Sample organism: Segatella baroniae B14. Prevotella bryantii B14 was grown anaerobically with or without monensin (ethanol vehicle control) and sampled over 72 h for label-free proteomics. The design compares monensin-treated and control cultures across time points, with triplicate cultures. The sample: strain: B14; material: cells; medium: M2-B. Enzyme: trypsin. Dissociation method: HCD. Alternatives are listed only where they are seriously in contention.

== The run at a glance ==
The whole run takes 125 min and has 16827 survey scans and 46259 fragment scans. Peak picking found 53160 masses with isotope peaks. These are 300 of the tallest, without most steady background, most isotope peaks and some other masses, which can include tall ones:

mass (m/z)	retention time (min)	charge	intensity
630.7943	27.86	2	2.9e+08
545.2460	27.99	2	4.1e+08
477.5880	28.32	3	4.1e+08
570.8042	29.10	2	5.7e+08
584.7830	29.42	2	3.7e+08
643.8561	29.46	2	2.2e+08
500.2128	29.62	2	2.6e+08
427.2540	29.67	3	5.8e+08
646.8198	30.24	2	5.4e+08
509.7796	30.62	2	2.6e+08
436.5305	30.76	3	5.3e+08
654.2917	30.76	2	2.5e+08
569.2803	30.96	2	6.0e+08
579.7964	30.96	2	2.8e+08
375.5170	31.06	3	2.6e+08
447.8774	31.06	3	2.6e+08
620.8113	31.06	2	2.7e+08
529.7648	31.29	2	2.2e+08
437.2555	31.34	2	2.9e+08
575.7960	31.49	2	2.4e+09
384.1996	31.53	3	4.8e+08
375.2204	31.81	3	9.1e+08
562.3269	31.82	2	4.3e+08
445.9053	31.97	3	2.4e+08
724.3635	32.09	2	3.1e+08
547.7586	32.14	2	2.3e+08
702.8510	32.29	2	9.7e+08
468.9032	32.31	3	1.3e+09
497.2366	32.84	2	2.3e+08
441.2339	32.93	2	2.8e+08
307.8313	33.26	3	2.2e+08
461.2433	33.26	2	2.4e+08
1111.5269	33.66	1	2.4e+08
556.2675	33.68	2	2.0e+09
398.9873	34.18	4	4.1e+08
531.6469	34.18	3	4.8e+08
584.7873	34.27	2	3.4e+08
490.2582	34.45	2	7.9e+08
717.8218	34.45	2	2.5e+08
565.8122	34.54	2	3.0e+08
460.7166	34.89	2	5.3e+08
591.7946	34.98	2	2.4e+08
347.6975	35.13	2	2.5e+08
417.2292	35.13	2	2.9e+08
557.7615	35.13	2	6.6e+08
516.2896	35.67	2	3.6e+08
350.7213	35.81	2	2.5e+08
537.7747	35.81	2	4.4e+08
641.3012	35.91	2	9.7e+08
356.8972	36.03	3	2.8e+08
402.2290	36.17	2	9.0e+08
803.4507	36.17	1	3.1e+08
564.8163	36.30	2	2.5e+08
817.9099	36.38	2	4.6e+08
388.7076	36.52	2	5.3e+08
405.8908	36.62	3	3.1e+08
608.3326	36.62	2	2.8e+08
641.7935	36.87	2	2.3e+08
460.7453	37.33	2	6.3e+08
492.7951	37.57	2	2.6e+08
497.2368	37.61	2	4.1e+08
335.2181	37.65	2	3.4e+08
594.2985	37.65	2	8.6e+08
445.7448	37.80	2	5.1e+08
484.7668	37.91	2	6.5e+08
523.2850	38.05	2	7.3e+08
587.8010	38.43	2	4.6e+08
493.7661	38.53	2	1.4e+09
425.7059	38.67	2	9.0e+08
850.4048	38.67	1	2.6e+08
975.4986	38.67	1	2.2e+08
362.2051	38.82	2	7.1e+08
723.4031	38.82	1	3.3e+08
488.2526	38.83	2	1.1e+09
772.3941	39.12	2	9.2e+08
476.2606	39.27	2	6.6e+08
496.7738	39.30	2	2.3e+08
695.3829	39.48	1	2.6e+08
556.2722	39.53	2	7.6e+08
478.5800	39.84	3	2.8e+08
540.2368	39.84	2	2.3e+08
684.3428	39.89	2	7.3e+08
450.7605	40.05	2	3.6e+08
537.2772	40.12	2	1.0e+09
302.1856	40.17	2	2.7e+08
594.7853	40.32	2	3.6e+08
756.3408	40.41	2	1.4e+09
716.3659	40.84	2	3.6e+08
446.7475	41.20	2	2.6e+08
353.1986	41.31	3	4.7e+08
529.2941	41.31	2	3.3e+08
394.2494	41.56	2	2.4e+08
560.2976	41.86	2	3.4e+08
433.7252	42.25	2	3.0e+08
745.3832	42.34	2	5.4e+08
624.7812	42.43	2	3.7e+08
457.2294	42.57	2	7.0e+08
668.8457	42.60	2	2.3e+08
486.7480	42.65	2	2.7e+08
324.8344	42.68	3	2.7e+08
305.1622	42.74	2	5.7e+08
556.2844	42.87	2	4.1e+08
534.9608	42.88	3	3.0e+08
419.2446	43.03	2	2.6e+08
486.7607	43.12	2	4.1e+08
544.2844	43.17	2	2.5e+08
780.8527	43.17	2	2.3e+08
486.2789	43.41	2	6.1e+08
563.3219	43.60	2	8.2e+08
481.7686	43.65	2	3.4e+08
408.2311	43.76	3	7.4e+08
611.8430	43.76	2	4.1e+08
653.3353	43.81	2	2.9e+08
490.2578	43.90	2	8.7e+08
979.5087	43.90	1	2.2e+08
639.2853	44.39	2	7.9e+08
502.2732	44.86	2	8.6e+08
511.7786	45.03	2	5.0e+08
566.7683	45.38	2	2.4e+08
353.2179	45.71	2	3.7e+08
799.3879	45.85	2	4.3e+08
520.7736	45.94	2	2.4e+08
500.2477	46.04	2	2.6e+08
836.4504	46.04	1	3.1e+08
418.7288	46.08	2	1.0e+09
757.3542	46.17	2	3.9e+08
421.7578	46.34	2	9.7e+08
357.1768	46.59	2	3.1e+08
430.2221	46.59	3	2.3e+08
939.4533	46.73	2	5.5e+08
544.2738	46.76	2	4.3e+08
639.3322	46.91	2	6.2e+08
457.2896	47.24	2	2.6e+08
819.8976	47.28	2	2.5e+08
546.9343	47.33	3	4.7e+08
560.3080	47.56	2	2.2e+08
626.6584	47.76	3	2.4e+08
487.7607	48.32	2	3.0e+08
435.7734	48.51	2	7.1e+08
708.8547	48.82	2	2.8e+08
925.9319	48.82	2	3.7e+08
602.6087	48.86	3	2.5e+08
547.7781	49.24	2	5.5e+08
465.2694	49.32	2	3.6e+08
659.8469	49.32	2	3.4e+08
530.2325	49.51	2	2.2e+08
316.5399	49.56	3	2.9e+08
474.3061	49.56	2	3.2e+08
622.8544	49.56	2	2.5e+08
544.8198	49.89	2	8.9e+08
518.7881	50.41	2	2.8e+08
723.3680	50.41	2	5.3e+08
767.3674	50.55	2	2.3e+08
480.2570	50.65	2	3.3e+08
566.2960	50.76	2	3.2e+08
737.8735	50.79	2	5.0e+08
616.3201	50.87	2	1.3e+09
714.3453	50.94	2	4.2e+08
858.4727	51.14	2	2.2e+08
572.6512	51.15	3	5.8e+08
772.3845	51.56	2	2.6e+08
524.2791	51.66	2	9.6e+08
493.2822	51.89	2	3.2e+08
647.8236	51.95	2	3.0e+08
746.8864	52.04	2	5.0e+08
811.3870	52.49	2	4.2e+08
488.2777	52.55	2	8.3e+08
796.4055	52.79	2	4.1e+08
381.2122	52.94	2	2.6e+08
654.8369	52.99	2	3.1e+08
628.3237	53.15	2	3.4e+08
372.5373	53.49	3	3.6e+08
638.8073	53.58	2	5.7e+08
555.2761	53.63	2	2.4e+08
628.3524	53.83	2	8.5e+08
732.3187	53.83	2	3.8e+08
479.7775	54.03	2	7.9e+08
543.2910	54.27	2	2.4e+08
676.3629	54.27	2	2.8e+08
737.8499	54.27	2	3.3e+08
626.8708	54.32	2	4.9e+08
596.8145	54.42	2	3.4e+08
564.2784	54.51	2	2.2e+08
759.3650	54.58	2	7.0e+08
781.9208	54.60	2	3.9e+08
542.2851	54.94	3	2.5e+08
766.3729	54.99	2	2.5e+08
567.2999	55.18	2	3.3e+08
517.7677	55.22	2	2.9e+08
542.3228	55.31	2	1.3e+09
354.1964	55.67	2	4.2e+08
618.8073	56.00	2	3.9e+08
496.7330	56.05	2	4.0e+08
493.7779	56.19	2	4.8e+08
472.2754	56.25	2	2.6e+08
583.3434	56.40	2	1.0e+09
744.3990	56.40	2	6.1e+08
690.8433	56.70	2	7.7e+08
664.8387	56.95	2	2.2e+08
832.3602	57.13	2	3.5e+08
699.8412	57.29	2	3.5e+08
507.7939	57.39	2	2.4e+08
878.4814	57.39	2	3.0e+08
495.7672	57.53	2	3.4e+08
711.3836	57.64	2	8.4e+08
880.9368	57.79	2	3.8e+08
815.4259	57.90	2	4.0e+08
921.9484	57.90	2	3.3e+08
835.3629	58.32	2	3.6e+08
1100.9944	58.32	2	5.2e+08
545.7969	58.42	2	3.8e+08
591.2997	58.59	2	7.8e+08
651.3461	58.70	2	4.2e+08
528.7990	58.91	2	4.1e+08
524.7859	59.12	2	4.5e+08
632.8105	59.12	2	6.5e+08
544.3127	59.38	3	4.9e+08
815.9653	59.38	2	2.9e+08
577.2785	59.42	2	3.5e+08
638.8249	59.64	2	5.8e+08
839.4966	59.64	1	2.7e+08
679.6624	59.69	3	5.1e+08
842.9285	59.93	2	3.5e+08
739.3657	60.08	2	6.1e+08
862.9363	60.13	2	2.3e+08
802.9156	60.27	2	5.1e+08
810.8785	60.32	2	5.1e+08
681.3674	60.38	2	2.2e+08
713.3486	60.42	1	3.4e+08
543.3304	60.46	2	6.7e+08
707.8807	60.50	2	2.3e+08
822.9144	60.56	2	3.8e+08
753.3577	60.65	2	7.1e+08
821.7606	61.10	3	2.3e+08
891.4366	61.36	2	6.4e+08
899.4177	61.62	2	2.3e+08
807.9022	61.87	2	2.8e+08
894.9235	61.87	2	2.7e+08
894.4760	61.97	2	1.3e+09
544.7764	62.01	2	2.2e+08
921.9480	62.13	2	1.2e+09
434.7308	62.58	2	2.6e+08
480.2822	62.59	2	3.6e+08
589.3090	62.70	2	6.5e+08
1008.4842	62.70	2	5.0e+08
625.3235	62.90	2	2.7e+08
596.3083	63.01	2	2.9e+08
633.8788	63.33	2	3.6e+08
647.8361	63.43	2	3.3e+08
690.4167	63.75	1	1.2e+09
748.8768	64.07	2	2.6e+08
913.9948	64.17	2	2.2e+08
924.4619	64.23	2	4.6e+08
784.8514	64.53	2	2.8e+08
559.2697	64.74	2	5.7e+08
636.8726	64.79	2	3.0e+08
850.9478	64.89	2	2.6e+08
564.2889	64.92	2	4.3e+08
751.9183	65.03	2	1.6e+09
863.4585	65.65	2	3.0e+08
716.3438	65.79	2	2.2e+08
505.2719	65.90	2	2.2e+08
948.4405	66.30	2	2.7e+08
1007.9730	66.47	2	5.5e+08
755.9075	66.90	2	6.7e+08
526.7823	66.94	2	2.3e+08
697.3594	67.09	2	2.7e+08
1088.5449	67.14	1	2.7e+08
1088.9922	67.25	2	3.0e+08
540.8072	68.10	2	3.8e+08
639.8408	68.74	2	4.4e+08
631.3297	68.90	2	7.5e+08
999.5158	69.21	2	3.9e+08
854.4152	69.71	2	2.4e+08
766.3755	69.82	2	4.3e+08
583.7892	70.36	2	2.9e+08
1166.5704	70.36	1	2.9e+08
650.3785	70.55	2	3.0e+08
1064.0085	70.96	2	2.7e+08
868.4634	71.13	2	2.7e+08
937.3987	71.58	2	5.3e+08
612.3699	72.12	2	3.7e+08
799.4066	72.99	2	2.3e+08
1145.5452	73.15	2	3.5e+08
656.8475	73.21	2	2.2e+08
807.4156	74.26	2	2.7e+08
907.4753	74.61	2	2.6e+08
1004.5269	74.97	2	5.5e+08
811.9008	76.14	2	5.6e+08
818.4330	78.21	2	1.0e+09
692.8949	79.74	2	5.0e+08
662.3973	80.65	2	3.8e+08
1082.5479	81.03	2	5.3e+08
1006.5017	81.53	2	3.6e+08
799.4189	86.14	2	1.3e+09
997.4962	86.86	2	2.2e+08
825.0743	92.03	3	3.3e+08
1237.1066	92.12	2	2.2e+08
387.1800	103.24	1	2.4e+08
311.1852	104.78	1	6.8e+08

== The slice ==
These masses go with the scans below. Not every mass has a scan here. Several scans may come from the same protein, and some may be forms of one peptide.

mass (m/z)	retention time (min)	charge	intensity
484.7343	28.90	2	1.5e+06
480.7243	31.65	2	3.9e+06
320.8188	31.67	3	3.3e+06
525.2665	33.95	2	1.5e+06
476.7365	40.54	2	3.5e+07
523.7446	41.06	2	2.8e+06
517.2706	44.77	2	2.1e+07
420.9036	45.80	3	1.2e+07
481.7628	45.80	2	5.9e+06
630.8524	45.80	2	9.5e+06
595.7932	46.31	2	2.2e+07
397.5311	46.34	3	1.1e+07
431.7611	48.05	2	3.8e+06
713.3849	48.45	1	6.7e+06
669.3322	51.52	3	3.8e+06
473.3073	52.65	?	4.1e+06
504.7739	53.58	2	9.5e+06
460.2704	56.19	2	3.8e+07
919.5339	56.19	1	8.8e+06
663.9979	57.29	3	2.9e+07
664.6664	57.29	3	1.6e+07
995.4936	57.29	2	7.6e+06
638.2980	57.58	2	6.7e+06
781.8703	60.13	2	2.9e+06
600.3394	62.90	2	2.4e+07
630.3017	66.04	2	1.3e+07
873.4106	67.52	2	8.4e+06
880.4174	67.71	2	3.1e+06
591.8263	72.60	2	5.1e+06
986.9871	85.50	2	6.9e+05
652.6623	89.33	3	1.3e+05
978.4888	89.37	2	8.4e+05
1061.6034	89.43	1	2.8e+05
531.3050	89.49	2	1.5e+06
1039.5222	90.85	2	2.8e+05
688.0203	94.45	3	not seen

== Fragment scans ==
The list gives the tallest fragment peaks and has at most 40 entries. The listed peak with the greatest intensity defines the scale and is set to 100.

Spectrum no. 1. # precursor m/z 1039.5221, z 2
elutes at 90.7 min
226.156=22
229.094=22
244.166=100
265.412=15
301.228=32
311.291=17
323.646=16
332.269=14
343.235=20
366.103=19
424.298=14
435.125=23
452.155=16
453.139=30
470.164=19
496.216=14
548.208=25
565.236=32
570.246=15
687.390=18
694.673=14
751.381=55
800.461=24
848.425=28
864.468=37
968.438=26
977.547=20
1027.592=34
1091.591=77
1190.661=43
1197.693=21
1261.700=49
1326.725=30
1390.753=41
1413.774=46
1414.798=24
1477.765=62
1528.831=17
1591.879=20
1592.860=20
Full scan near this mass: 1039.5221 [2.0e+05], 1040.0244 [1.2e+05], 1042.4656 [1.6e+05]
Suggested sequence: NNGGGSLSEAVNIINM[Oxidation]FVPK via the M+1 peak (0.95)
Protein: Carboxy-processing protease (PBR_0012, D8DXI2, Segatella baroniae)
Assigned peaks:
226.156  y2-H2O
229.094  b2
244.166  y2
343.235  y3
470.164  b6-NH3
751.381  y6
864.468  y7
968.438  b11-H2O
977.547  y8
1027.592  y9-CH4SO
1091.591  y9
1190.661  y10
1197.693  y11-CH4SO
1261.700  y11
1390.753  y12
1413.774  y13-CH4SO
1477.765  y13

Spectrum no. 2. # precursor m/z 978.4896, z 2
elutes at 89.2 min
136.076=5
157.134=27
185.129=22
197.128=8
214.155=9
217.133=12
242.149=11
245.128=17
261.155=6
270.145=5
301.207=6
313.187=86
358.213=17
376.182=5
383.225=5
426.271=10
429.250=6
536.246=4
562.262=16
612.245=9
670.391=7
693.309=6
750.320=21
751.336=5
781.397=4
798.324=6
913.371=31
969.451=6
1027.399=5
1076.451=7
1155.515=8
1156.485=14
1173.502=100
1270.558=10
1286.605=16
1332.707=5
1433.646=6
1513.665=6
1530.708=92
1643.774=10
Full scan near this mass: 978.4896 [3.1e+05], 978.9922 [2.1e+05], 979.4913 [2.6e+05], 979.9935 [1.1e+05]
Suggested sequence: AIQLPFLPYYGMWDNK (0.99)
Protein: Carboxy-processing protease (PBR_0012, D8DXI2, Segatella baroniae)
Assigned peaks:
136.076  imm. Y
157.134  a2
185.129  b2
214.155  internal-IQ-CO
217.133  internal-PF-CO
242.149  internal-IQ
245.128  internal-PF
261.155  y2
313.187  b3
358.213  internal-LPF
376.182  y3
426.271  b4
562.262  y4
612.245  internal-PYYGM
670.391  b6
693.309  y5
750.320  y6
798.324  internal-PYYGMW
1076.451  y8
1156.485  y9-NH3
1173.502  y9
1433.646  y11
1513.665  y12-NH3
1530.708  y12
1643.774  y13

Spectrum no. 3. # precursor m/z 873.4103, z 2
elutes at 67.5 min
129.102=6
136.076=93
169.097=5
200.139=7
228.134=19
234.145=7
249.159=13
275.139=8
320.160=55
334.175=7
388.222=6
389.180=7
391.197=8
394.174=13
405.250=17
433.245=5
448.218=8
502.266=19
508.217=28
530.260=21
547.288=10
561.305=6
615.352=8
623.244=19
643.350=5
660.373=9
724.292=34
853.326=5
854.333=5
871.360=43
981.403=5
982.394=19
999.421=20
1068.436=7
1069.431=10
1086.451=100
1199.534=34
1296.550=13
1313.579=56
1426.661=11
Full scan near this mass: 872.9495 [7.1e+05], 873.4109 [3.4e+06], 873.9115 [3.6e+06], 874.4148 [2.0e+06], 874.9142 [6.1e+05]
Suggested sequence: VGYINLSQFTDNC[Carbamidomethyl]SK (0.99)
Protein: Carboxy-processing protease (PBR_0012, D8DXI2, Segatella baroniae)
Assigned peaks:
129.102  a2
136.076  imm. Y
200.139  internal-IN-CO
228.134  internal-IN
234.145  y2
320.160  b3
334.175  internal-GYI
391.197  internal-YIN
394.174  y3
405.250  a4
433.245  b4
448.218  internal-GYIN
508.217  y4
530.260  b5-NH3
547.288  b5
623.244  y5
643.350  b6-NH3
660.373  b6
724.292  y6
854.333  y7-NH3
871.360  y7
981.403  y8-H2O
982.394  y8-NH3
999.421  y8
1068.436  y9-H2O
1069.431  y9-NH3
1086.451  y9
1199.534  y10
1296.550  y11-NH3
1313.579  y11
1426.661  y12

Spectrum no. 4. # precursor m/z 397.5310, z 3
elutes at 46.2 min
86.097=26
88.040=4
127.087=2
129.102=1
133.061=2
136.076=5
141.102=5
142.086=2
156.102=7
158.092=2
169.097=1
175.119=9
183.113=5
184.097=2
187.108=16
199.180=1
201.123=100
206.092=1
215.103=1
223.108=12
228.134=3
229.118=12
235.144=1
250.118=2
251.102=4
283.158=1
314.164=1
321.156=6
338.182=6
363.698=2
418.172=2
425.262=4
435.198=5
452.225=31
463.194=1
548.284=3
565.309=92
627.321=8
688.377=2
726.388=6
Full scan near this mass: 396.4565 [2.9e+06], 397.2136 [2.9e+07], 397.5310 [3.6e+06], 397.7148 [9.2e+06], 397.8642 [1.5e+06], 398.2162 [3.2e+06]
Suggested sequence: DVSYVSDHLR (0.99)
Protein: Carboxy-processing protease (PBR_0012, D8DXI2, Segatella baroniae)
Assigned peaks:
86.097  imm. L/I
88.040  a1
136.076  imm. Y
158.092  y1-NH3
175.119  y1
187.108  a2
215.103  b2
314.164  y5(2+)
363.698  y6(2+)
425.262  y3
627.321  y5
726.388  y6

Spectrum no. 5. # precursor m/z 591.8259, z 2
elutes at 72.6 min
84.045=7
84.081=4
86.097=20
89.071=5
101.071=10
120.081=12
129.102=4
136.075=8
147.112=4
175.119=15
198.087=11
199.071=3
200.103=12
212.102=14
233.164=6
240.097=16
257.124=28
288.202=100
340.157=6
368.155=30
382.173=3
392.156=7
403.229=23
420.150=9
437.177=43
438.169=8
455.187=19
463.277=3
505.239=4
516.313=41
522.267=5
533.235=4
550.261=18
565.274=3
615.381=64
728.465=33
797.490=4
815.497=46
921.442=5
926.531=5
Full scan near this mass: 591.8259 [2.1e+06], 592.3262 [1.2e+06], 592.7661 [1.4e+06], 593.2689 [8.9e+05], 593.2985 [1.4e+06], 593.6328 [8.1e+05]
Suggested sequence: [Gln->pyro-Glu]-QGAQSLVLDLR (0.99)
Protein: Carboxy-processing protease (PBR_0012, D8DXI2, Segatella baroniae)
Assigned peaks:
84.045  a1
86.097  imm. L/I
101.071  imm. Q
175.119  y1
200.103  internal-AQ
212.102  a3
240.097  b3
257.124  internal-GAQ
288.202  y2
368.155  b4
403.229  y3
437.177  b5-H2O
455.187  b5
463.277  y8-H2O(2+)
516.313  y4
550.261  b6-H2O
615.381  y5
728.465  y6
797.490  y7-H2O
815.497  y7
926.531  y8-NH3

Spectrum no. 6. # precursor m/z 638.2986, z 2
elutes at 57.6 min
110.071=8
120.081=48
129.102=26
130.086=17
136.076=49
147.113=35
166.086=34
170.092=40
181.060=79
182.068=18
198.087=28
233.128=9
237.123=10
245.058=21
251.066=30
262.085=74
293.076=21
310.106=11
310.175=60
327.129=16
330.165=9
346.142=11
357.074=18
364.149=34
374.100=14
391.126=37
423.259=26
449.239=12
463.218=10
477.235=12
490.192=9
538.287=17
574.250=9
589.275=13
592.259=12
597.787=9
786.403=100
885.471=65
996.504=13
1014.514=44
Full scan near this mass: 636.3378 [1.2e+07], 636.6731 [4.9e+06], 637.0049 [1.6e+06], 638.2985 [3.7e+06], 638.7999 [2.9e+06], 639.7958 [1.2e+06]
Suggested sequence: NM[Oxidation]EVFTDIYK (0.99)
Protein: Carboxy-processing protease (PBR_0012, D8DXI2, Segatella baroniae)
Assigned peaks:
120.081  imm. F
129.102  y1-H2O
130.086  y1-NH3
136.076  imm. Y
147.113  y1
198.087  b2-CH4SO
245.058  b2-NH3
262.085  b2
310.175  y2
327.129  b3-CH4SO
330.165  internal-TDI
346.142  internal-FTD-H2O
364.149  internal-FTD
374.100  b3-NH3
391.126  b3
423.259  y3
463.218  internal-VFTD
477.235  internal-EVFT
490.192  b4
538.287  y4
786.403  y6
885.471  y7
996.504  y8-H2O
1014.514  y8

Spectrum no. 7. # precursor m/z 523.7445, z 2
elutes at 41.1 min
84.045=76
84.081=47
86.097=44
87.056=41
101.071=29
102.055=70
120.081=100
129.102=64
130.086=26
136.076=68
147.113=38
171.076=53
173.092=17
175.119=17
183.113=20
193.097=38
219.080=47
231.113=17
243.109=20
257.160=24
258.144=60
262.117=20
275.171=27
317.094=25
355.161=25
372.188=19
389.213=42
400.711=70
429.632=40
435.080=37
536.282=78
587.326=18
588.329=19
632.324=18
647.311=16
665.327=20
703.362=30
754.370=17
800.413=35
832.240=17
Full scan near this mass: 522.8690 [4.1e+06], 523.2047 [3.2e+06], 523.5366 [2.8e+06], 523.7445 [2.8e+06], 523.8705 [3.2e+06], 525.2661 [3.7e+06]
Suggested sequence: DMPADEAGLK (0.90)
Protein: Carboxy-processing protease (PBR_0012, D8DXI2, Segatella baroniae)
Assigned peaks:
84.045  imm. E-H2O
84.081  imm. K-NH3
86.097  imm. L/I
102.055  imm. E
129.102  y1-H2O
130.086  y1-NH3
147.113  y1
219.080  a2
400.711  y8(2+)
632.324  y6
703.362  y7
800.413  y8

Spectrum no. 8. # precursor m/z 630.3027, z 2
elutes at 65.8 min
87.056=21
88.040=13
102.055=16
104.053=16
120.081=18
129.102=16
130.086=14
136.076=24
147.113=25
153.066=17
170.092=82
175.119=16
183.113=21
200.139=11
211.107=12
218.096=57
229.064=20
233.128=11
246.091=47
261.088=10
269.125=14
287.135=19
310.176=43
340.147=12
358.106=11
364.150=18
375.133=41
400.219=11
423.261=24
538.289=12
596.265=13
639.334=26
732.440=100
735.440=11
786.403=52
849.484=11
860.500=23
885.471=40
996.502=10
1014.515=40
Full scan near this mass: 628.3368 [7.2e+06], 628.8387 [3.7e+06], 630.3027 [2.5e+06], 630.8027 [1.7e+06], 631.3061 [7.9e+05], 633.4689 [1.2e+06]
Relative to scan 6, this peptide measures about 15.99 Da lighter. Shared peaks include that scan's y1, y2, y3, y4, y6, y7 and y8. Moved by the same mass: scan 6's b2 to 246.091, b3 to 375.133.
Suggested sequence: NMEVFTDIYK (0.99)
Protein: Carboxy-processing protease (PBR_0012, D8DXI2, Segatella baroniae)
Assigned peaks:
87.056  a1
88.040  imm. D
102.055  imm. E
104.053  imm. M
120.081  imm. F
129.102  y1-H2O
130.086  y1-NH3
136.076  imm. Y
147.113  y1
218.096  a2
229.064  b2-NH3
246.091  b2
261.088  internal-ME
310.176  y2
358.106  b3-NH3
364.150  internal-FTD
375.133  b3
423.261  y3
538.289  y4
639.334  y5
786.403  y6
885.471  y7
996.502  y8-H2O
1014.515  y8

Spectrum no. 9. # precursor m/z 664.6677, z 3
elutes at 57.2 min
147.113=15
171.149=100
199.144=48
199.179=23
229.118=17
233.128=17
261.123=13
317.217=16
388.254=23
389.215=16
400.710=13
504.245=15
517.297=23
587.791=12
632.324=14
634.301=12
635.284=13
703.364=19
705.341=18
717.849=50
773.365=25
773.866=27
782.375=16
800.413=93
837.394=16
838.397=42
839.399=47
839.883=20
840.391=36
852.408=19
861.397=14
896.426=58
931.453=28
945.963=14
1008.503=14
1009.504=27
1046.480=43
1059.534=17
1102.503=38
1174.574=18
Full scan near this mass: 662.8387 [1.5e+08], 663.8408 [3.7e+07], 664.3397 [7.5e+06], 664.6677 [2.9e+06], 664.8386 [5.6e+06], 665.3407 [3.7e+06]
Suggested sequence: VVIDEPYKDMPADEAGLK via the M+2 peak (0.99)
Protein: Carboxy-processing protease (PBR_0012, D8DXI2, Segatella baroniae)
Assigned peaks:
147.113  y1
171.149  a2
199.144  b2
229.118  internal-ID
233.128  internal-PY-CO
261.123  internal-PY
317.217  y3
388.254  y4
389.215  internal-PYK
400.710  y8(2+)
504.245  internal-PYKD
517.297  y5
587.791  y11(2+)
632.324  y6
635.284  internal-PYKDM
703.364  y7
717.849  y13(2+)
773.365  y14-H2O(2+)
773.866  y14-H2O(2+)+i
782.375  y14(2+)
800.413  y8
837.394  b15(2+)
839.883  y15(2+)
840.391  y15(2+)+i
896.426  y16(2+)
931.453  y9
945.963  y17(2+)
1046.480  y10
1059.534  b9
1174.574  y11

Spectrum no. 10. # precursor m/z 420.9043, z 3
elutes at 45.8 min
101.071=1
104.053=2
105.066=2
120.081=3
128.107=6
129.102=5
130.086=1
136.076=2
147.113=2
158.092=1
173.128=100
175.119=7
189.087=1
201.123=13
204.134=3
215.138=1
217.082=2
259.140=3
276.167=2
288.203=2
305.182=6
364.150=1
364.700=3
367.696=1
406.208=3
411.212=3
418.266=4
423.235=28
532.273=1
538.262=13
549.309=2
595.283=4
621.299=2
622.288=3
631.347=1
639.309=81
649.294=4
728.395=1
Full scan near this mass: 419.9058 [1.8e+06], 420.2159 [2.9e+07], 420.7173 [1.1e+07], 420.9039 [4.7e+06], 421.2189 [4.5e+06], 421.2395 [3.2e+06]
Suggested sequence: VKELNQMITGK (0.90)
Protein: Carboxy-processing protease (PBR_0012, D8DXI2, Segatella baroniae)
Assigned peaks:
101.071  imm. Q
104.053  imm. M
129.102  y1-H2O
130.086  y1-NH3
147.113  y1
201.123  y4-NH3(2+)
204.134  y2
305.182  y3
418.266  y4
549.309  y5

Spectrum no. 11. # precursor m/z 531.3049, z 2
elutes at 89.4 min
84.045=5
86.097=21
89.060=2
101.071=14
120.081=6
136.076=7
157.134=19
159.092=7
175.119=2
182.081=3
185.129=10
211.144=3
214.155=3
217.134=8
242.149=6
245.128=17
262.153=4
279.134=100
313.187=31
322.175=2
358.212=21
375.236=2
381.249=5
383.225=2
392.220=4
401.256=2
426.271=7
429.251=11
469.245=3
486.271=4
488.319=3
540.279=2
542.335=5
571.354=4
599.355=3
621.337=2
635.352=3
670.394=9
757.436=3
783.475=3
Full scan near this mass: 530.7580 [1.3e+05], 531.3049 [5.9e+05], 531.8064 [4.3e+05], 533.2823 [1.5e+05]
Relative to scan 2, the neutral mass is about 894.37 Da lighter. Shared peaks include scan 2's b2, b3, b4 and b6. Shifted by that mass: scan 2's y8 to 182.081 (y1 here), y9 to 279.134 (y2 here).
Suggested sequence: AIQLPFLPY (0.99)
Protein: Carboxy-processing protease (PBR_0012, D8DXI2, Segatella baroniae)
Assigned peaks:
84.045  imm. Q-NH3
86.097  imm. L/I
101.071  imm. Q
120.081  imm. F
136.076  imm. Y
157.134  a2
182.081  y1
185.129  b2
211.144  internal-LP
214.155  internal-IQ-CO
217.134  internal-PF-CO
242.149  internal-IQ
245.128  internal-PF
279.134  y2
313.187  b3
358.212  internal-LPF
392.220  y3
426.271  b4
486.271  internal-QLPF
670.394  b6
783.475  b7

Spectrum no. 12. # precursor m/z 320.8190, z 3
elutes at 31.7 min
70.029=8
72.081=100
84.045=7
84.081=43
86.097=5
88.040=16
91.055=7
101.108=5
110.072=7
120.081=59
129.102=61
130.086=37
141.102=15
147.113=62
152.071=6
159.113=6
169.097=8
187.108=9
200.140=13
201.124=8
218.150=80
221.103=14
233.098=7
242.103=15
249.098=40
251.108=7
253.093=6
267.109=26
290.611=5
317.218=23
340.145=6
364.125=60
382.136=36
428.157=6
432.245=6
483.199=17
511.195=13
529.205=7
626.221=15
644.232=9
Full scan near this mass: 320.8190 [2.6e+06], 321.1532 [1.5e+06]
Suggested sequence: EHDFDVAK (0.99)
Protein: Carboxy-processing protease (PBR_0012, D8DXI2, Segatella baroniae)
Assigned peaks:
72.081  imm. V
84.045  imm. E-H2O
84.081  imm. K-NH3
88.040  imm. D
101.108  imm. K
110.072  imm. H
120.081  imm. F
129.102  y1-H2O
130.086  y1-NH3
147.113  y1
159.113  y3(2+)
200.140  y2-H2O
201.124  y2-NH3
218.150  y2
249.098  b2-H2O
253.093  internal-HD
267.109  b2
317.218  y3
364.125  b3-H2O
382.136  b3
432.245  y4
511.195  b4-H2O
529.205  b4
626.221  b5-H2O
644.232  b5

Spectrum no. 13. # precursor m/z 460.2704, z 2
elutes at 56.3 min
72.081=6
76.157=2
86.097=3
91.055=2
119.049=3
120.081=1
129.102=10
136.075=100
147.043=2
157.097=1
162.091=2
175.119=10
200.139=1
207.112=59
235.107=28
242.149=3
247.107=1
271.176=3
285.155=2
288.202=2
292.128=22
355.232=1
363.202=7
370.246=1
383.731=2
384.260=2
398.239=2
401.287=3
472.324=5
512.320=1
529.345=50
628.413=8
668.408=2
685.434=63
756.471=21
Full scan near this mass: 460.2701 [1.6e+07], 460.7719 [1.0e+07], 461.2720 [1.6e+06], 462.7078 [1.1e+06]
Suggested sequence: YAGVGALIR (0.99)
Protein: Carboxy-processing protease (PBR_0012, D8DXI2, Segatella baroniae)
Assigned peaks:
72.081  imm. V
86.097  imm. L/I
129.102  internal-GV-CO
136.075  imm. Y
157.097  internal-GV
175.119  y1
207.112  a2
235.107  b2
242.149  internal-GAL
271.176  y2-NH3
285.155  internal-AGVG
288.202  y2
292.128  b3
355.232  internal-GALI
384.260  y3-NH3
401.287  y3
472.324  y4
512.320  y5-NH3
529.345  y5
628.413  y6
668.408  y7-NH3
685.434  y7
756.471  y8

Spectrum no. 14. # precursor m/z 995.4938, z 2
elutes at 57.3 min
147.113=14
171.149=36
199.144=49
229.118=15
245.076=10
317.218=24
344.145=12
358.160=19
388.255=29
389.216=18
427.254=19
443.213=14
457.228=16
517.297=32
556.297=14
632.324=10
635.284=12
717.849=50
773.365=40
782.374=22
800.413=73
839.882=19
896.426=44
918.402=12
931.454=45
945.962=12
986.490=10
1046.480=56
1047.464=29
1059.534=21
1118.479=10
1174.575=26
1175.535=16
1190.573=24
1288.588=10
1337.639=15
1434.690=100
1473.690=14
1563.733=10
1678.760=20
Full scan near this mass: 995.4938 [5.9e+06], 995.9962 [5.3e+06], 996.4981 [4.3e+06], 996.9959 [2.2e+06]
Against scan 7, the neutral mass is about 943.50 Da heavier. The peaks in common include scan 7's y1, y6 and y8.
Suggested sequence: VVIDEPYKDMPADEAGLK (0.99)
Protein: Carboxy-processing protease (PBR_0012, D8DXI2, Segatella baroniae)
Assigned peaks:
147.113  y1
171.149  a2
199.144  b2
229.118  internal-ID
245.076  internal-DE
317.218  y3
358.160  internal-IDE
388.255  y4
389.216  internal-PYK
427.254  b4
457.228  y9-H2O(2+)
517.297  y5
556.297  b5
632.324  y6
635.284  internal-PYKDM
717.849  y13(2+)
773.365  y14-H2O(2+)
782.374  y14(2+)
800.413  y8
839.882  y15(2+)
896.426  y16(2+)
931.454  y9
945.962  y17(2+)
986.490  p-H2O(2+)
1046.480  y10
1059.534  b9
1174.575  y11
1190.573  b10
1337.639  y12
1434.690  y13
1473.690  b13
1563.733  y14
1678.760  y15

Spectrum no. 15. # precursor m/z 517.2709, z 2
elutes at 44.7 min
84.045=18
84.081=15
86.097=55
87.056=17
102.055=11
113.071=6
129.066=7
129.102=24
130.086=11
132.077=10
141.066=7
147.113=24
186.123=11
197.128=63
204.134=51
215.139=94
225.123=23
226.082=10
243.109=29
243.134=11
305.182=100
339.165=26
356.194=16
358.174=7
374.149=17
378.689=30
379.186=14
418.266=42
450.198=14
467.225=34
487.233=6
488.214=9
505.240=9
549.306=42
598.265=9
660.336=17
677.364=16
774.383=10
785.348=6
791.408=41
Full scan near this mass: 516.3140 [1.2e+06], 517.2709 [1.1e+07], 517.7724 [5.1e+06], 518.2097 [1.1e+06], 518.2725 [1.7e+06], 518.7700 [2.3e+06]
Against scan 10, this peptide measures about 227.16 Da lighter. Recurring here: scan 10's y1, y2, y3, y4 and y5.
Suggested sequence: ELNQMITGK (0.99)
Protein: Carboxy-processing protease (PBR_0012, D8DXI2, Segatella baroniae)
Assigned peaks:
84.045  imm. E-H2O
84.081  imm. K-NH3
86.097  imm. L/I
87.056  imm. N
102.055  a1
129.102  y1-H2O
130.086  y1-NH3
147.113  y1
186.123  y2-H2O
204.134  y2
215.139  a2
225.123  b2-H2O
243.109  internal-NQ
243.134  b2
305.182  y3
339.165  b3-H2O
356.194  internal-LNQ
374.149  internal-NQM
418.266  y4
467.225  b4-H2O
487.233  internal-LNQM
549.306  y5
598.265  b5-H2O
660.336  y6-NH3
677.364  y6
774.383  y7-NH3
791.408  y7

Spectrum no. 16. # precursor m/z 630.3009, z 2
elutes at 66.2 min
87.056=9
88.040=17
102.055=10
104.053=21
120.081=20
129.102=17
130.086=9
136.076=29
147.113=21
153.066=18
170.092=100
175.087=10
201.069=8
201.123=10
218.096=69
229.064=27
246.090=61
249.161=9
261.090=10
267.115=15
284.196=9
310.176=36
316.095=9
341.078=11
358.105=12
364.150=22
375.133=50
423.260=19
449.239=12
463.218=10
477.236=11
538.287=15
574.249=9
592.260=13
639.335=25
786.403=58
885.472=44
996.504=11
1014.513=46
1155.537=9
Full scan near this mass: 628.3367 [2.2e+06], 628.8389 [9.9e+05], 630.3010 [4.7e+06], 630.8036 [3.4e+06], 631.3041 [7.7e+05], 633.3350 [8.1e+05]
The same precursor as scan 8 and at about the same time. Recurring here: scan 8's y1, y2, y3, y4, y5, y6, y7 and y8.
Suggested sequence: NMEVFTDIYK (0.99)
Protein: Carboxy-processing protease (PBR_0012, D8DXI2, Segatella baroniae)
Assigned peaks:
87.056  a1
88.040  imm. D
102.055  imm. E
104.053  imm. M
120.081  imm. F
129.102  y1-H2O
130.086  y1-NH3
136.076  imm. Y
147.113  y1
218.096  a2
229.064  b2-NH3
246.090  b2
261.090  internal-ME
310.176  y2
358.105  b3-NH3
364.150  internal-FTD
375.133  b3
423.260  y3
463.218  internal-VFTD
477.236  internal-EVFT
538.287  y4
639.335  y5
786.403  y6
885.472  y7
996.504  y8-H2O
1014.513  y8

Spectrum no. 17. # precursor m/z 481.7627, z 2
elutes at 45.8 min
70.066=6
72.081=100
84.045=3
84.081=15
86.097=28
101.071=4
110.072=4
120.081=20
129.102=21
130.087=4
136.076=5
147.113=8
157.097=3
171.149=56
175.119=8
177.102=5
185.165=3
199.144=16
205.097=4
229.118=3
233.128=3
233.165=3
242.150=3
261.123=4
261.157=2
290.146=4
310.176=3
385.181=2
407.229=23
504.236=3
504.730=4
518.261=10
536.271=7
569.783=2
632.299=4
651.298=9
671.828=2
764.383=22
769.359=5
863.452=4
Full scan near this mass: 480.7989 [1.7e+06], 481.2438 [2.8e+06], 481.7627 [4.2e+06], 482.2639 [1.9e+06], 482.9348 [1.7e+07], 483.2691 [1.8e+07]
Relative to scan 14, the neutral mass is about 1027.46 Da lighter. The peaks in common include scan 14's b2 and y1. Shifted by that mass: scan 14's y12 to 310.176 (y2 here), y13 to 407.229 (y3 here), y14 to 536.271 (y4 here), y15 to 651.298 (y5 here).
Suggested sequence: VVIDEPYK (0.99)
Protein: Carboxy-processing protease (PBR_0012, D8DXI2, Segatella baroniae)
Assigned peaks:
70.066  imm. P
72.081  imm. V
84.045  imm. E-H2O
84.081  imm. K-NH3
86.097  imm. L/I
129.102  y1-H2O
130.087  y1-NH3
136.076  imm. Y
147.113  y1
171.149  a2
199.144  b2
229.118  internal-ID
233.128  internal-PY-CO
261.123  internal-PY
310.176  y2
407.229  y3
518.261  y4-H2O
536.271  y4
651.298  y5
764.383  y6
863.452  y7

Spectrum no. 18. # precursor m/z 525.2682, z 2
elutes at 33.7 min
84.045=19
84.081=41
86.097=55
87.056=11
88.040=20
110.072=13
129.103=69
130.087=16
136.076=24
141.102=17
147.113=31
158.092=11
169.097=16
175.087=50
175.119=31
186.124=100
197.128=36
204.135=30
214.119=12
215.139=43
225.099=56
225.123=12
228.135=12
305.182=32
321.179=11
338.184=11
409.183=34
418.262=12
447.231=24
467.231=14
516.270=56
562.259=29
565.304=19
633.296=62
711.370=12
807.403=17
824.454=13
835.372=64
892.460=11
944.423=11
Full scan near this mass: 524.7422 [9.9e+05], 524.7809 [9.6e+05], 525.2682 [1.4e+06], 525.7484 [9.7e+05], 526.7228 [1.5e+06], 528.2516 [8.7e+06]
Against scan 15, this peptide measures about 15.99 Da heavier. The peaks in common include that scan's y1, y2, y3 and y4. Shifted by that mass: scan 15's y5 to 565.304, y7 to 807.403.
Suggested sequence: ELNQM[Oxidation]ITGK (0.99)
Protein: Carboxy-processing protease (PBR_0012, D8DXI2, Segatella baroniae)
Assigned peaks:
84.045  imm. E-H2O
84.081  imm. K-NH3
86.097  imm. L/I
87.056  imm. N
129.103  y1-H2O
130.087  y1-NH3
147.113  y1
186.124  y2-H2O
204.135  y2
215.139  a2
225.123  b2-H2O
305.182  y3
418.262  y4
565.304  y5
807.403  y7

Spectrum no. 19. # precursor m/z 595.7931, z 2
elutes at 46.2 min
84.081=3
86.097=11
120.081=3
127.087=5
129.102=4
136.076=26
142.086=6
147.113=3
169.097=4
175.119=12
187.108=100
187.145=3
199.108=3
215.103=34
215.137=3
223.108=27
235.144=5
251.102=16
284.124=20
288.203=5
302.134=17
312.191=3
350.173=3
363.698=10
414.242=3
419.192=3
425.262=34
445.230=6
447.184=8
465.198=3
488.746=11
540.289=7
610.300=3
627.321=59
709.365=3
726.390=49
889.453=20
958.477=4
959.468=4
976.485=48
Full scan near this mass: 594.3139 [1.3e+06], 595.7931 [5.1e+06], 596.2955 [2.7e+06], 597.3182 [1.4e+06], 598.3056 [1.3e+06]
Same neutral mass as scan 4, in a different charge state and at about the same time. The peaks in common include scan 4's b2, y1, y3, y5, y6 and y6(2+).
Suggested sequence: DVSYVSDHLR (0.99)
Protein: Carboxy-processing protease (PBR_0012, D8DXI2, Segatella baroniae)
Assigned peaks:
86.097  imm. L/I
136.076  imm. Y
175.119  y1
187.108  a2
215.103  b2
223.108  internal-SY-CO
251.102  internal-SY
284.124  b3-H2O
288.203  y2
302.134  b3
350.173  internal-VSY
363.698  y6(2+)
425.262  y3
445.230  y7(2+)
447.184  b4-H2O
465.198  b4
488.746  y8(2+)
540.289  y4
610.300  y5-NH3
627.321  y5
709.365  y6-NH3
726.390  y6
889.453  y7
958.477  y8-H2O
976.485  y8

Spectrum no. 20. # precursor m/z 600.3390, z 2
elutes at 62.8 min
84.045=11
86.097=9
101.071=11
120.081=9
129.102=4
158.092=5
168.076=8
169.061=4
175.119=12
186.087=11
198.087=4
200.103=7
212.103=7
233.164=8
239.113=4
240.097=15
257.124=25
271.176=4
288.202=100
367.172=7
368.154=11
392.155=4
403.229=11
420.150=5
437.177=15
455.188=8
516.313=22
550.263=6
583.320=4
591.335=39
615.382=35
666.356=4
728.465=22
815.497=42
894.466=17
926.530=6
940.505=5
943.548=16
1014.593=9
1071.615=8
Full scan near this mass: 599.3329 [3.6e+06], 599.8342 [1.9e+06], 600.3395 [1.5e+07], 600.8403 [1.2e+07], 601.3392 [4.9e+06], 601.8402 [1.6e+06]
Compared with scan 5, the neutral mass is about 17.03 Da heavier. Shared peaks include scan 5's y1, y2, y3, y4, y5, y6 and y7. Moved by the same mass: scan 5's b3 to 257.124.
Suggested sequence: QGAQSLVLDLR (0.99)
Protein: Carboxy-processing protease (PBR_0012, D8DXI2, Segatella baroniae)
Assigned peaks:
84.045  imm. Q-NH3
86.097  imm. L/I
101.071  a1
158.092  a2
168.076  b2-H2O
169.061  b2-NH3
175.119  y1
186.087  b2
200.103  internal-AQ
239.113  b3-H2O
240.097  b3-NH3
257.124  b3
271.176  y2-NH3
288.202  y2
367.172  b4-H2O
368.154  b4-NH3
403.229  y3
455.188  b5-NH3
516.313  y4
591.335  p-H2O(2+)
615.382  y5
666.356  b7-H2O
728.465  y6
815.497  y7
894.466  b9-H2O
926.530  y8-NH3
943.548  y8
1014.593  y9
1071.615  y10

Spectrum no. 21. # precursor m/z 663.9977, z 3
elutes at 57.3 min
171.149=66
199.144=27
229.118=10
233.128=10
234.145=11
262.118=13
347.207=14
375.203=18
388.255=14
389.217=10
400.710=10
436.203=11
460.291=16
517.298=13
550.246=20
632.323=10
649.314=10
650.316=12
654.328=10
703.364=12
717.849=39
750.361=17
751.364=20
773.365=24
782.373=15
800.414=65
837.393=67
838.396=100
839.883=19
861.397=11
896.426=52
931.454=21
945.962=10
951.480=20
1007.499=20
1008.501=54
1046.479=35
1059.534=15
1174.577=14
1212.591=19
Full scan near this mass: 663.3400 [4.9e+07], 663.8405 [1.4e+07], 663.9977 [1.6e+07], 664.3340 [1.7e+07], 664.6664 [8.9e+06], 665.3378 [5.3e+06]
Same neutral mass as scan 14, in a different charge state and at about the same time. Shared peaks include that scan's y9, y10, y11, y13(2+), y14(2+), y15(2+), y16(2+) and y17(2+).
Suggested sequence: VVIDEPYKDMPADEAGLK (0.99)
Protein: Carboxy-processing protease (PBR_0012, D8DXI2, Segatella baroniae)
Assigned peaks:
171.149  a2
199.144  b2
229.118  internal-ID
388.255  y4
389.217  internal-PYK
400.710  y8(2+)
517.298  y5
632.323  y6
703.364  y7
717.849  y13(2+)
773.365  y14-H2O(2+)
782.373  y14(2+)
800.414  y8
837.393  b15(2+)
839.883  y15(2+)
896.426  y16(2+)
931.454  y9
945.962  y17(2+)
1046.479  y10
1059.534  b9
1174.577  y11
Probably mixed in: LGFGISTVNSDSK (2+), giving y2 234.145, b4 375.203, y4 436.203, y5 550.246, y6 649.314, y7 750.361, y10 1007.499

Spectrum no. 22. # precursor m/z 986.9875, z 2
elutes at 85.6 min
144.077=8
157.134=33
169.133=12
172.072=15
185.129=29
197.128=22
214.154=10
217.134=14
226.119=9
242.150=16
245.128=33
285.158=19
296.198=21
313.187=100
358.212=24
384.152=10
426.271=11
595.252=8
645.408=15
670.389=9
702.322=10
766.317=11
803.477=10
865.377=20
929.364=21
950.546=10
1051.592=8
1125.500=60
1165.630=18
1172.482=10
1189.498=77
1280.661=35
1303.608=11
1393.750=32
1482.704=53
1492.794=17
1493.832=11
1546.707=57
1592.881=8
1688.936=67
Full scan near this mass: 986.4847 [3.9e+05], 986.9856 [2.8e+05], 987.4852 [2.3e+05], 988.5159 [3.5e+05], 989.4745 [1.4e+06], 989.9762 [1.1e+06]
Suggested sequence: AIQLPFLPYYGM[Oxidation]WDNK via the M+1 peak (0.75) or AIQLPFLPYYGMW[Oxidation]DNK via the M+1 peak (0.15)
Protein: Carboxy-processing protease (PBR_0012, D8DXI2, Segatella baroniae)
Assigned peaks under the best match:
157.134  a2
185.129  b2
313.187  b3
358.212  internal-LPF
384.152  internal-YYG
426.271  b4
595.252  y9(2+)
670.389  b6
702.322  y6-CH4SO
766.317  y6
1125.500  y9-CH4SO
1189.498  y9
1482.704  y12-CH4SO
1546.707  y12

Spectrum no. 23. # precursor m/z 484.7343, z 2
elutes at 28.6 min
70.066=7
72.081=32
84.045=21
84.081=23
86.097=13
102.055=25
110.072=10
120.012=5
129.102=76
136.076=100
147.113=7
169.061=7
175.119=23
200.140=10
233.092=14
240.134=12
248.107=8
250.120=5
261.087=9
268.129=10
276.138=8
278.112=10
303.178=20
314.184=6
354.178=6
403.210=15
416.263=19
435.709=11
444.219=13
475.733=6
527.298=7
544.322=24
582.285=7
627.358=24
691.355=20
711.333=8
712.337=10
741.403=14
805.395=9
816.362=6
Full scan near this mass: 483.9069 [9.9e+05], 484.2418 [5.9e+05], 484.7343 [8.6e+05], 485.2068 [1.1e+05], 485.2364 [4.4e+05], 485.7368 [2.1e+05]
Suggested sequence: YNM[Oxidation]QLQR (0.99)
Protein: Carboxy-processing protease (PBR_0012, D8DXI2, Segatella baroniae)
Assigned peaks:
84.045  imm. Q-NH3
86.097  imm. L/I
136.076  imm. Y
175.119  y1
250.120  a2
261.087  b2-NH3
278.112  b2
303.178  y2
403.210  y6(2+)
416.263  y3
475.733  p-H2O(2+)
527.298  y4-NH3
544.322  y4
627.358  y5-CH4SO
691.355  y5
741.403  y6-CH4SO
805.395  y6

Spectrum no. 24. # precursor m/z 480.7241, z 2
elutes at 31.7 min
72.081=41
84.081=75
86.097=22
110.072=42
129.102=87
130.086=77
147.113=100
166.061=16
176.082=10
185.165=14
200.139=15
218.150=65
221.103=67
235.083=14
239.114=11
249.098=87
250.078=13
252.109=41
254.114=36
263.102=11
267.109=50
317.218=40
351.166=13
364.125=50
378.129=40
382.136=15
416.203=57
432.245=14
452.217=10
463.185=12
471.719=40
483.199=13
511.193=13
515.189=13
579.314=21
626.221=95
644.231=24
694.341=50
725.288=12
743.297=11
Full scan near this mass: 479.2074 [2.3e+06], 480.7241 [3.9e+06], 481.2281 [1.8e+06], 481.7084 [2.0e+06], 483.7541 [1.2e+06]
Same neutral mass as scan 12, in a different charge state and at about the same time. Shared peaks include scan 12's b2, b3, b5, y1, y2, y3 and y4.
Suggested sequence: EHDFDVAK (0.99)
Protein: Carboxy-processing protease (PBR_0012, D8DXI2, Segatella baroniae)
Assigned peaks:
72.081  imm. V
84.081  imm. K-NH3
110.072  imm. H
129.102  y1-H2O
130.086  y1-NH3
147.113  y1
200.139  y2-H2O
218.150  y2
239.114  a2
249.098  b2-H2O
263.102  internal-DF
267.109  b2
317.218  y3
364.125  b3-H2O
378.129  internal-DFD
382.136  b3
416.203  y7(2+)
432.245  y4
471.719  p-H2O(2+)
511.193  b4-H2O
515.189  internal-HDFD
579.314  y5
626.221  b5-H2O
644.231  b5
694.341  y6
725.288  b6-H2O
743.297  b6

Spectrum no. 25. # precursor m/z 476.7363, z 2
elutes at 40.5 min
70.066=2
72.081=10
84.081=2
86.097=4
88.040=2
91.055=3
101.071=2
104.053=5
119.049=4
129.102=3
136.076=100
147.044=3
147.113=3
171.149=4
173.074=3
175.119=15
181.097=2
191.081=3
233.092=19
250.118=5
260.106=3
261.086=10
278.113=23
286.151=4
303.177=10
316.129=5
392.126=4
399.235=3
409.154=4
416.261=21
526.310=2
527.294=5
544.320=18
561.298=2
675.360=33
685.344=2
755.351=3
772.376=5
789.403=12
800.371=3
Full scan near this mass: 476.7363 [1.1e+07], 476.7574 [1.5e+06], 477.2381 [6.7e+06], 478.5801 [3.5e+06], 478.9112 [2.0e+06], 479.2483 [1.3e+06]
Against scan 23, this peptide measures about 16.00 Da lighter. Shared peaks include that scan's b2, y1, y2, y3 and y4. Shifted by that mass: that scan's y5 to 675.360, y6 to 789.403.
Suggested sequence: YNMQLQR (0.99)
Protein: Carboxy-processing protease (PBR_0012, D8DXI2, Segatella baroniae)
Assigned peaks:
86.097  imm. L/I
101.071  imm. Q
104.053  imm. M
136.076  imm. Y
175.119  y1
250.118  a2
260.106  b2-H2O
261.086  b2-NH3
278.113  b2
286.151  y2-NH3
303.177  y2
392.126  b3-NH3
399.235  y3-NH3
409.154  b3
416.261  y3
526.310  y4-H2O
527.294  y4-NH3
544.320  y4
675.360  y5
772.376  y6-NH3
789.403  y6

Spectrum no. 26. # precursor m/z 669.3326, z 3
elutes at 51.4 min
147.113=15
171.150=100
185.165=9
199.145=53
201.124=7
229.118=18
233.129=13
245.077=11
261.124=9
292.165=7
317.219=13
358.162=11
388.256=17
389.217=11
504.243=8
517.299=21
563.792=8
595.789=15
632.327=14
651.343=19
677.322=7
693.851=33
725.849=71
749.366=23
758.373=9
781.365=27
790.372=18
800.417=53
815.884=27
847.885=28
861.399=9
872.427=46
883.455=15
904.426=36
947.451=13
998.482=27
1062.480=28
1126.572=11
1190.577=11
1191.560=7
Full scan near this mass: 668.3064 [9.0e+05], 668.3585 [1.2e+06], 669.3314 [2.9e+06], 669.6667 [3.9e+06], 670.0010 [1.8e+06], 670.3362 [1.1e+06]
Against scan 14, the neutral mass is about 16.00 Da heavier. Shared peaks include that scan's b2, y1, y3, y4, y5, y6 and y8. Shifted by that mass, divided by the ion's charge: that scan's y9 to 947.451, y10 to 1062.480, y11 to 1190.577, y13(2+) to 725.849, y14(2+) to 790.372.
Suggested sequence: VVIDEPYKDM[Oxidation]PADEAGLK (0.99)
Protein: Carboxy-processing protease (PBR_0012, D8DXI2, Segatella baroniae)
Assigned peaks:
147.113  y1
171.150  a2
199.145  b2
201.124  internal-ID-CO
229.118  internal-ID
233.129  internal-PY-CO
245.077  internal-DE
261.124  internal-PY
292.165  internal-YK
317.219  y3
358.162  internal-IDE
388.256  y4
389.217  internal-PYK
504.243  internal-PYKD
517.299  y5
563.792  y11-CH4SO(2+)
595.789  y11(2+)
632.327  y6
677.322  y12(2+)
693.851  y13-CH4SO(2+)
725.849  y13(2+)
758.373  y14-CH4SO(2+)
781.365  y14-H2O(2+)
790.372  y14(2+)
800.417  y8
815.884  y15-CH4SO(2+)
847.885  y15(2+)
872.427  y16-CH4SO(2+)
883.455  y9-CH4SO
904.426  y16(2+)
947.451  y9
998.482  y10-CH4SO
1062.480  y10
1126.572  y11-CH4SO
1190.577  y11

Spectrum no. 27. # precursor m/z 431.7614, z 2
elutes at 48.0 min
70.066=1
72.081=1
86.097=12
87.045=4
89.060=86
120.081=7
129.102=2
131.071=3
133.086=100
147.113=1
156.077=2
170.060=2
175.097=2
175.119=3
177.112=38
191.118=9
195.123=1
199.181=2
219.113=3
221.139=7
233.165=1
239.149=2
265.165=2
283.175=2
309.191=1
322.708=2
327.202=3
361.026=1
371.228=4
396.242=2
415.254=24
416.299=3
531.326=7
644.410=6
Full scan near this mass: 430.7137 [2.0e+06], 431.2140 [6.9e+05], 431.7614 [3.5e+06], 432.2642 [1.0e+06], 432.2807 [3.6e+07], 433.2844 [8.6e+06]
Suggested sequence: AFIDLKR (0.99)
Protein: Carboxy-processing protease (PBR_0012, D8DXI2, Segatella baroniae)
Assigned peaks:
86.097  imm. L/I
120.081  imm. F
175.119  y1
191.118  a2
219.113  b2
322.708  y5(2+)
396.242  y6(2+)
416.299  y3
531.326  y4
644.410  y5

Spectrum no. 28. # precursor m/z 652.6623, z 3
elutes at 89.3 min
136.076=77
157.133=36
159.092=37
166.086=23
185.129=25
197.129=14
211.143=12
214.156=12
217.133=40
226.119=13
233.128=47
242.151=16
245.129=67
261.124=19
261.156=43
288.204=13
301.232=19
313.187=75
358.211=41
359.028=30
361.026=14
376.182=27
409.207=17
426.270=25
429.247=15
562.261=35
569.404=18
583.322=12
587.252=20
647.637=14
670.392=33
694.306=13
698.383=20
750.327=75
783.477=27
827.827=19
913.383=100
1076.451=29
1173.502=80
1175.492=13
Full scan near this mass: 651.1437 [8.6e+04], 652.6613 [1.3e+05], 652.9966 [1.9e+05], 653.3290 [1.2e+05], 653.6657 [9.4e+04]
Same neutral mass as scan 2, at another charge and at about the same time. Shared peaks include that scan's b4, b6, y2, y3, y4, y6, y8 and y9.
Suggested sequence: AIQLPFLPYYGMWDNK (0.99)
Protein: Carboxy-processing protease (PBR_0012, D8DXI2, Segatella baroniae)
Assigned peaks:
136.076  imm. Y
157.133  a2
159.092  imm. W
185.129  b2
211.143  internal-LP
214.156  internal-IQ-CO
217.133  internal-PF-CO
233.128  internal-PY-CO
242.151  internal-IQ
245.129  internal-PF
261.124  internal-PY
261.156  y2
313.187  b3
358.211  internal-LPF
376.182  y3
426.270  b4
562.261  y4
587.252  y9(2+)
670.392  b6
750.327  y6
783.477  b7
913.383  y7
1076.451  y8
1173.502  y9

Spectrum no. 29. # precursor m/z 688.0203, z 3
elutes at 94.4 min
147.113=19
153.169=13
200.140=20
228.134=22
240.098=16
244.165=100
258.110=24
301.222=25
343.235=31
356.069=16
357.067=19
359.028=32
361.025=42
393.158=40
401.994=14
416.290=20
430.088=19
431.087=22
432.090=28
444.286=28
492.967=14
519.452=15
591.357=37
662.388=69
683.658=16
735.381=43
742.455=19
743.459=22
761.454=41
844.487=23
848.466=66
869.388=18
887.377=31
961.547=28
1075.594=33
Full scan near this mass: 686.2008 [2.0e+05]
Suggested sequence: NNGGGSLSEAVNIINMFVPK via the M+1 peak (0.90)
Protein: Carboxy-processing protease (PBR_0012, D8DXI2, Segatella baroniae)
Assigned peaks:
147.113  y1
244.165  y2
343.235  y3
393.158  internal-NMF
735.381  y6
848.466  y7
869.388  b10-H2O
887.377  b10
961.547  y8
1075.594  y9

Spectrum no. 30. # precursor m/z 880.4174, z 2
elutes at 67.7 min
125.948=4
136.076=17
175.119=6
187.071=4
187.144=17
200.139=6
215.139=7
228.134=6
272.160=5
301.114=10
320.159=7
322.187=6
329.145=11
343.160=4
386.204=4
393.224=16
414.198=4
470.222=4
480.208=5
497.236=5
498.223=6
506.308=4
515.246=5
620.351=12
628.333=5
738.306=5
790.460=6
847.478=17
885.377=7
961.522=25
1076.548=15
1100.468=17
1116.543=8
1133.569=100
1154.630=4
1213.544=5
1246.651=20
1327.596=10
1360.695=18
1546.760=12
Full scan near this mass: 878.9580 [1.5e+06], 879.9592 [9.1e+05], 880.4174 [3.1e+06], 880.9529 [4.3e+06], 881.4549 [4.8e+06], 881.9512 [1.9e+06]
Suggested sequence: VGYINLSQFTDNC[Propionamide]SK (0.35) or anything else (0.65)
Protein: Carboxy-processing protease (PBR_0012, D8DXI2, Segatella baroniae), if the peptide is right
Assigned peaks:
136.076  imm. Y
320.159  b3
738.306  y6
885.377  y7
1100.468  y9
1213.544  y10
1327.596  y11

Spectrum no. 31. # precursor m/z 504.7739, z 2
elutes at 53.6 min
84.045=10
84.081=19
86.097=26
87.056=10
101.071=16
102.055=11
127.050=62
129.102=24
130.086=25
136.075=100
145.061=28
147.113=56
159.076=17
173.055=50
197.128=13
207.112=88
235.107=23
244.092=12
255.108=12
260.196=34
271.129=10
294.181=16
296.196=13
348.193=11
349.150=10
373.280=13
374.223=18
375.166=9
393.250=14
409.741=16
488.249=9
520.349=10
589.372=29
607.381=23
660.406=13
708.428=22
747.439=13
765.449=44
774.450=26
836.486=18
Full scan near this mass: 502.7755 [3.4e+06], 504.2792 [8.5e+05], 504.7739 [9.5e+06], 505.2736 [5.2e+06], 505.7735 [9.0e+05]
Suggested sequence: GDAGTSFIIK (0.90)
Protein: Carboxy-processing protease (PBR_0012, D8DXI2, Segatella baroniae)
Assigned peaks:
84.081  imm. K-NH3
86.097  imm. L/I
129.102  y1-H2O
130.086  y1-NH3
145.061  a2
147.113  y1
159.076  internal-GT
173.055  b2
207.112  internal-SF-CO
235.107  internal-SF
244.092  b3
260.196  y2
348.193  internal-SFI
373.280  y3
374.223  y7-H2O(2+)
409.741  y8-H2O(2+)
520.349  y4
589.372  y5-H2O
607.381  y5
708.428  y6
747.439  y7-H2O
765.449  y7
836.486  y8

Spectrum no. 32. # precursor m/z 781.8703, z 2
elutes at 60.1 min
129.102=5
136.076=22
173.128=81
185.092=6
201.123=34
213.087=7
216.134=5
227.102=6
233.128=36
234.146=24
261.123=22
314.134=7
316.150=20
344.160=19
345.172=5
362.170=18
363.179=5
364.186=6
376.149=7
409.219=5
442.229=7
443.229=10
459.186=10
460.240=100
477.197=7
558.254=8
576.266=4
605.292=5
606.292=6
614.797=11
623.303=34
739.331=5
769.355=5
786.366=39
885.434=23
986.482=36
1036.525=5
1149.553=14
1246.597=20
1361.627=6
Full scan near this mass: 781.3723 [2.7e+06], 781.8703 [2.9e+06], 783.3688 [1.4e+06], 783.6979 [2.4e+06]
Suggested sequence: SLDPYTVYYPESK via the M+1 peak (0.99)
Protein: Carboxy-processing protease (PBR_0012, D8DXI2, Segatella baroniae)
Assigned peaks:
129.102  y1-H2O
136.076  imm. Y
173.128  a2
185.092  internal-DP-CO
201.123  b2
213.087  internal-DP
216.134  y2-H2O
227.102  internal-PE
233.128  internal-PY-CO
234.146  y2
261.123  internal-PY
314.134  internal-PES
316.150  b3
344.160  internal-PYT-H2O
362.170  internal-PYT
364.186  internal-YTV
376.149  internal-DPY
442.229  y4-H2O
460.240  y4
477.197  internal-DPYT
558.254  b5-H2O
576.266  b5
605.292  y5-H2O
606.292  y5-H2O+i
614.797  y10-H2O(2+)
623.303  y5
786.366  y6
885.434  y7
986.482  y8
1149.553  y9
1246.597  y10
1361.627  y11

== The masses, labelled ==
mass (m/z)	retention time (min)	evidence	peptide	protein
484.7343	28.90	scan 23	YNM[Oxidation]QLQR	Carboxy-processing protease (D8DXI2)
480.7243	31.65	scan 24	EHDFDVAK	Carboxy-processing protease (D8DXI2)
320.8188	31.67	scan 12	EHDFDVAK	Carboxy-processing protease (D8DXI2)
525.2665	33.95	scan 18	ELNQM[Oxidation]ITGK	Carboxy-processing protease (D8DXI2)
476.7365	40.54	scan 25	YNMQLQR	Carboxy-processing protease (D8DXI2)
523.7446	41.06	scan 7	DMPADEAGLK	Carboxy-processing protease (D8DXI2)
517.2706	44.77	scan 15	ELNQMITGK	Carboxy-processing protease (D8DXI2)
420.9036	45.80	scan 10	VKELNQMITGK	Carboxy-processing protease (D8DXI2)
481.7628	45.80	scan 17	VVIDEPYK	Carboxy-processing protease (D8DXI2)
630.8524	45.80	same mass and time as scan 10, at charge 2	VKELNQMITGK	Carboxy-processing protease (D8DXI2)
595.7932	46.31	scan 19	DVSYVSDHLR	Carboxy-processing protease (D8DXI2)
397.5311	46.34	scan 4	DVSYVSDHLR	Carboxy-processing protease (D8DXI2)
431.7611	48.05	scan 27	AFIDLKR	Carboxy-processing protease (D8DXI2)
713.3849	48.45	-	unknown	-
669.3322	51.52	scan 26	VVIDEPYKDM[Oxidation]PADEAGLK	Carboxy-processing protease (D8DXI2)
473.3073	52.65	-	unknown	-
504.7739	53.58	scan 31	GDAGTSFIIK	Carboxy-processing protease (D8DXI2)
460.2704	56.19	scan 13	YAGVGALIR	Carboxy-processing protease (D8DXI2)
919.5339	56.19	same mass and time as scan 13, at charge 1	YAGVGALIR	Carboxy-processing protease (D8DXI2)
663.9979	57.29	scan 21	VVIDEPYKDMPADEAGLK	Carboxy-processing protease (D8DXI2)
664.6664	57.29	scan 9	VVIDEPYKDMPADEAGLK via the M+2 peak	Carboxy-processing protease (D8DXI2)
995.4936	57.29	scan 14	VVIDEPYKDMPADEAGLK	Carboxy-processing protease (D8DXI2)
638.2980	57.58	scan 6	NM[Oxidation]EVFTDIYK	Carboxy-processing protease (D8DXI2)
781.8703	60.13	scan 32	SLDPYTVYYPESK via the M+1 peak	Carboxy-processing protease (D8DXI2)
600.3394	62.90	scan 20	QGAQSLVLDLR	Carboxy-processing protease (D8DXI2)
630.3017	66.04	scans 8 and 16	NMEVFTDIYK	Carboxy-processing protease (D8DXI2)
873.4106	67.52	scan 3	VGYINLSQFTDNC[Carbamidomethyl]SK	Carboxy-processing protease (D8DXI2)
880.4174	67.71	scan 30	VGYINLSQFTDNC[Propionamide]SK (only a guess)	Carboxy-processing protease (D8DXI2), if the peptide is right
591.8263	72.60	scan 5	[Gln->pyro-Glu]-QGAQSLVLDLR	Carboxy-processing protease (D8DXI2)
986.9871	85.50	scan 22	AIQLPFLPYYGM[Oxidation]WDNK via the M+1 peak (site uncertain)	Carboxy-processing protease (D8DXI2)
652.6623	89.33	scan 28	AIQLPFLPYYGMWDNK	Carboxy-processing protease (D8DXI2)
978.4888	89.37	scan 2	AIQLPFLPYYGMWDNK	Carboxy-processing protease (D8DXI2)
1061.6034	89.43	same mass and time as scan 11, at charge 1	AIQLPFLPY	Carboxy-processing protease (D8DXI2)
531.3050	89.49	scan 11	AIQLPFLPY	Carboxy-processing protease (D8DXI2)
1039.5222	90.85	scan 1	NNGGGSLSEAVNIINM[Oxidation]FVPK via the M+1 peak	Carboxy-processing protease (D8DXI2)
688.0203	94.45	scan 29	NNGGGSLSEAVNIINMFVPK via the M+1 peak	Carboxy-processing protease (D8DXI2)

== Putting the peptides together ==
- Scans 1, 2, 3, 4, 5, 6, 7, 8, 9, 10, 11, 12, 13, 14, 15, 16, 17, 18, 19, 20, 21, 22, 23, 24, 25, 26, 27, 28, 29, 31 and 32: 18 peptides of Carboxy-processing protease (PBR_0012, D8DXI2, Segatella baroniae). These scans cover residues 24-41, 67-124, 141-160, 178-208 and 213-250 of its 557 residues. Scan 30 may belong here too.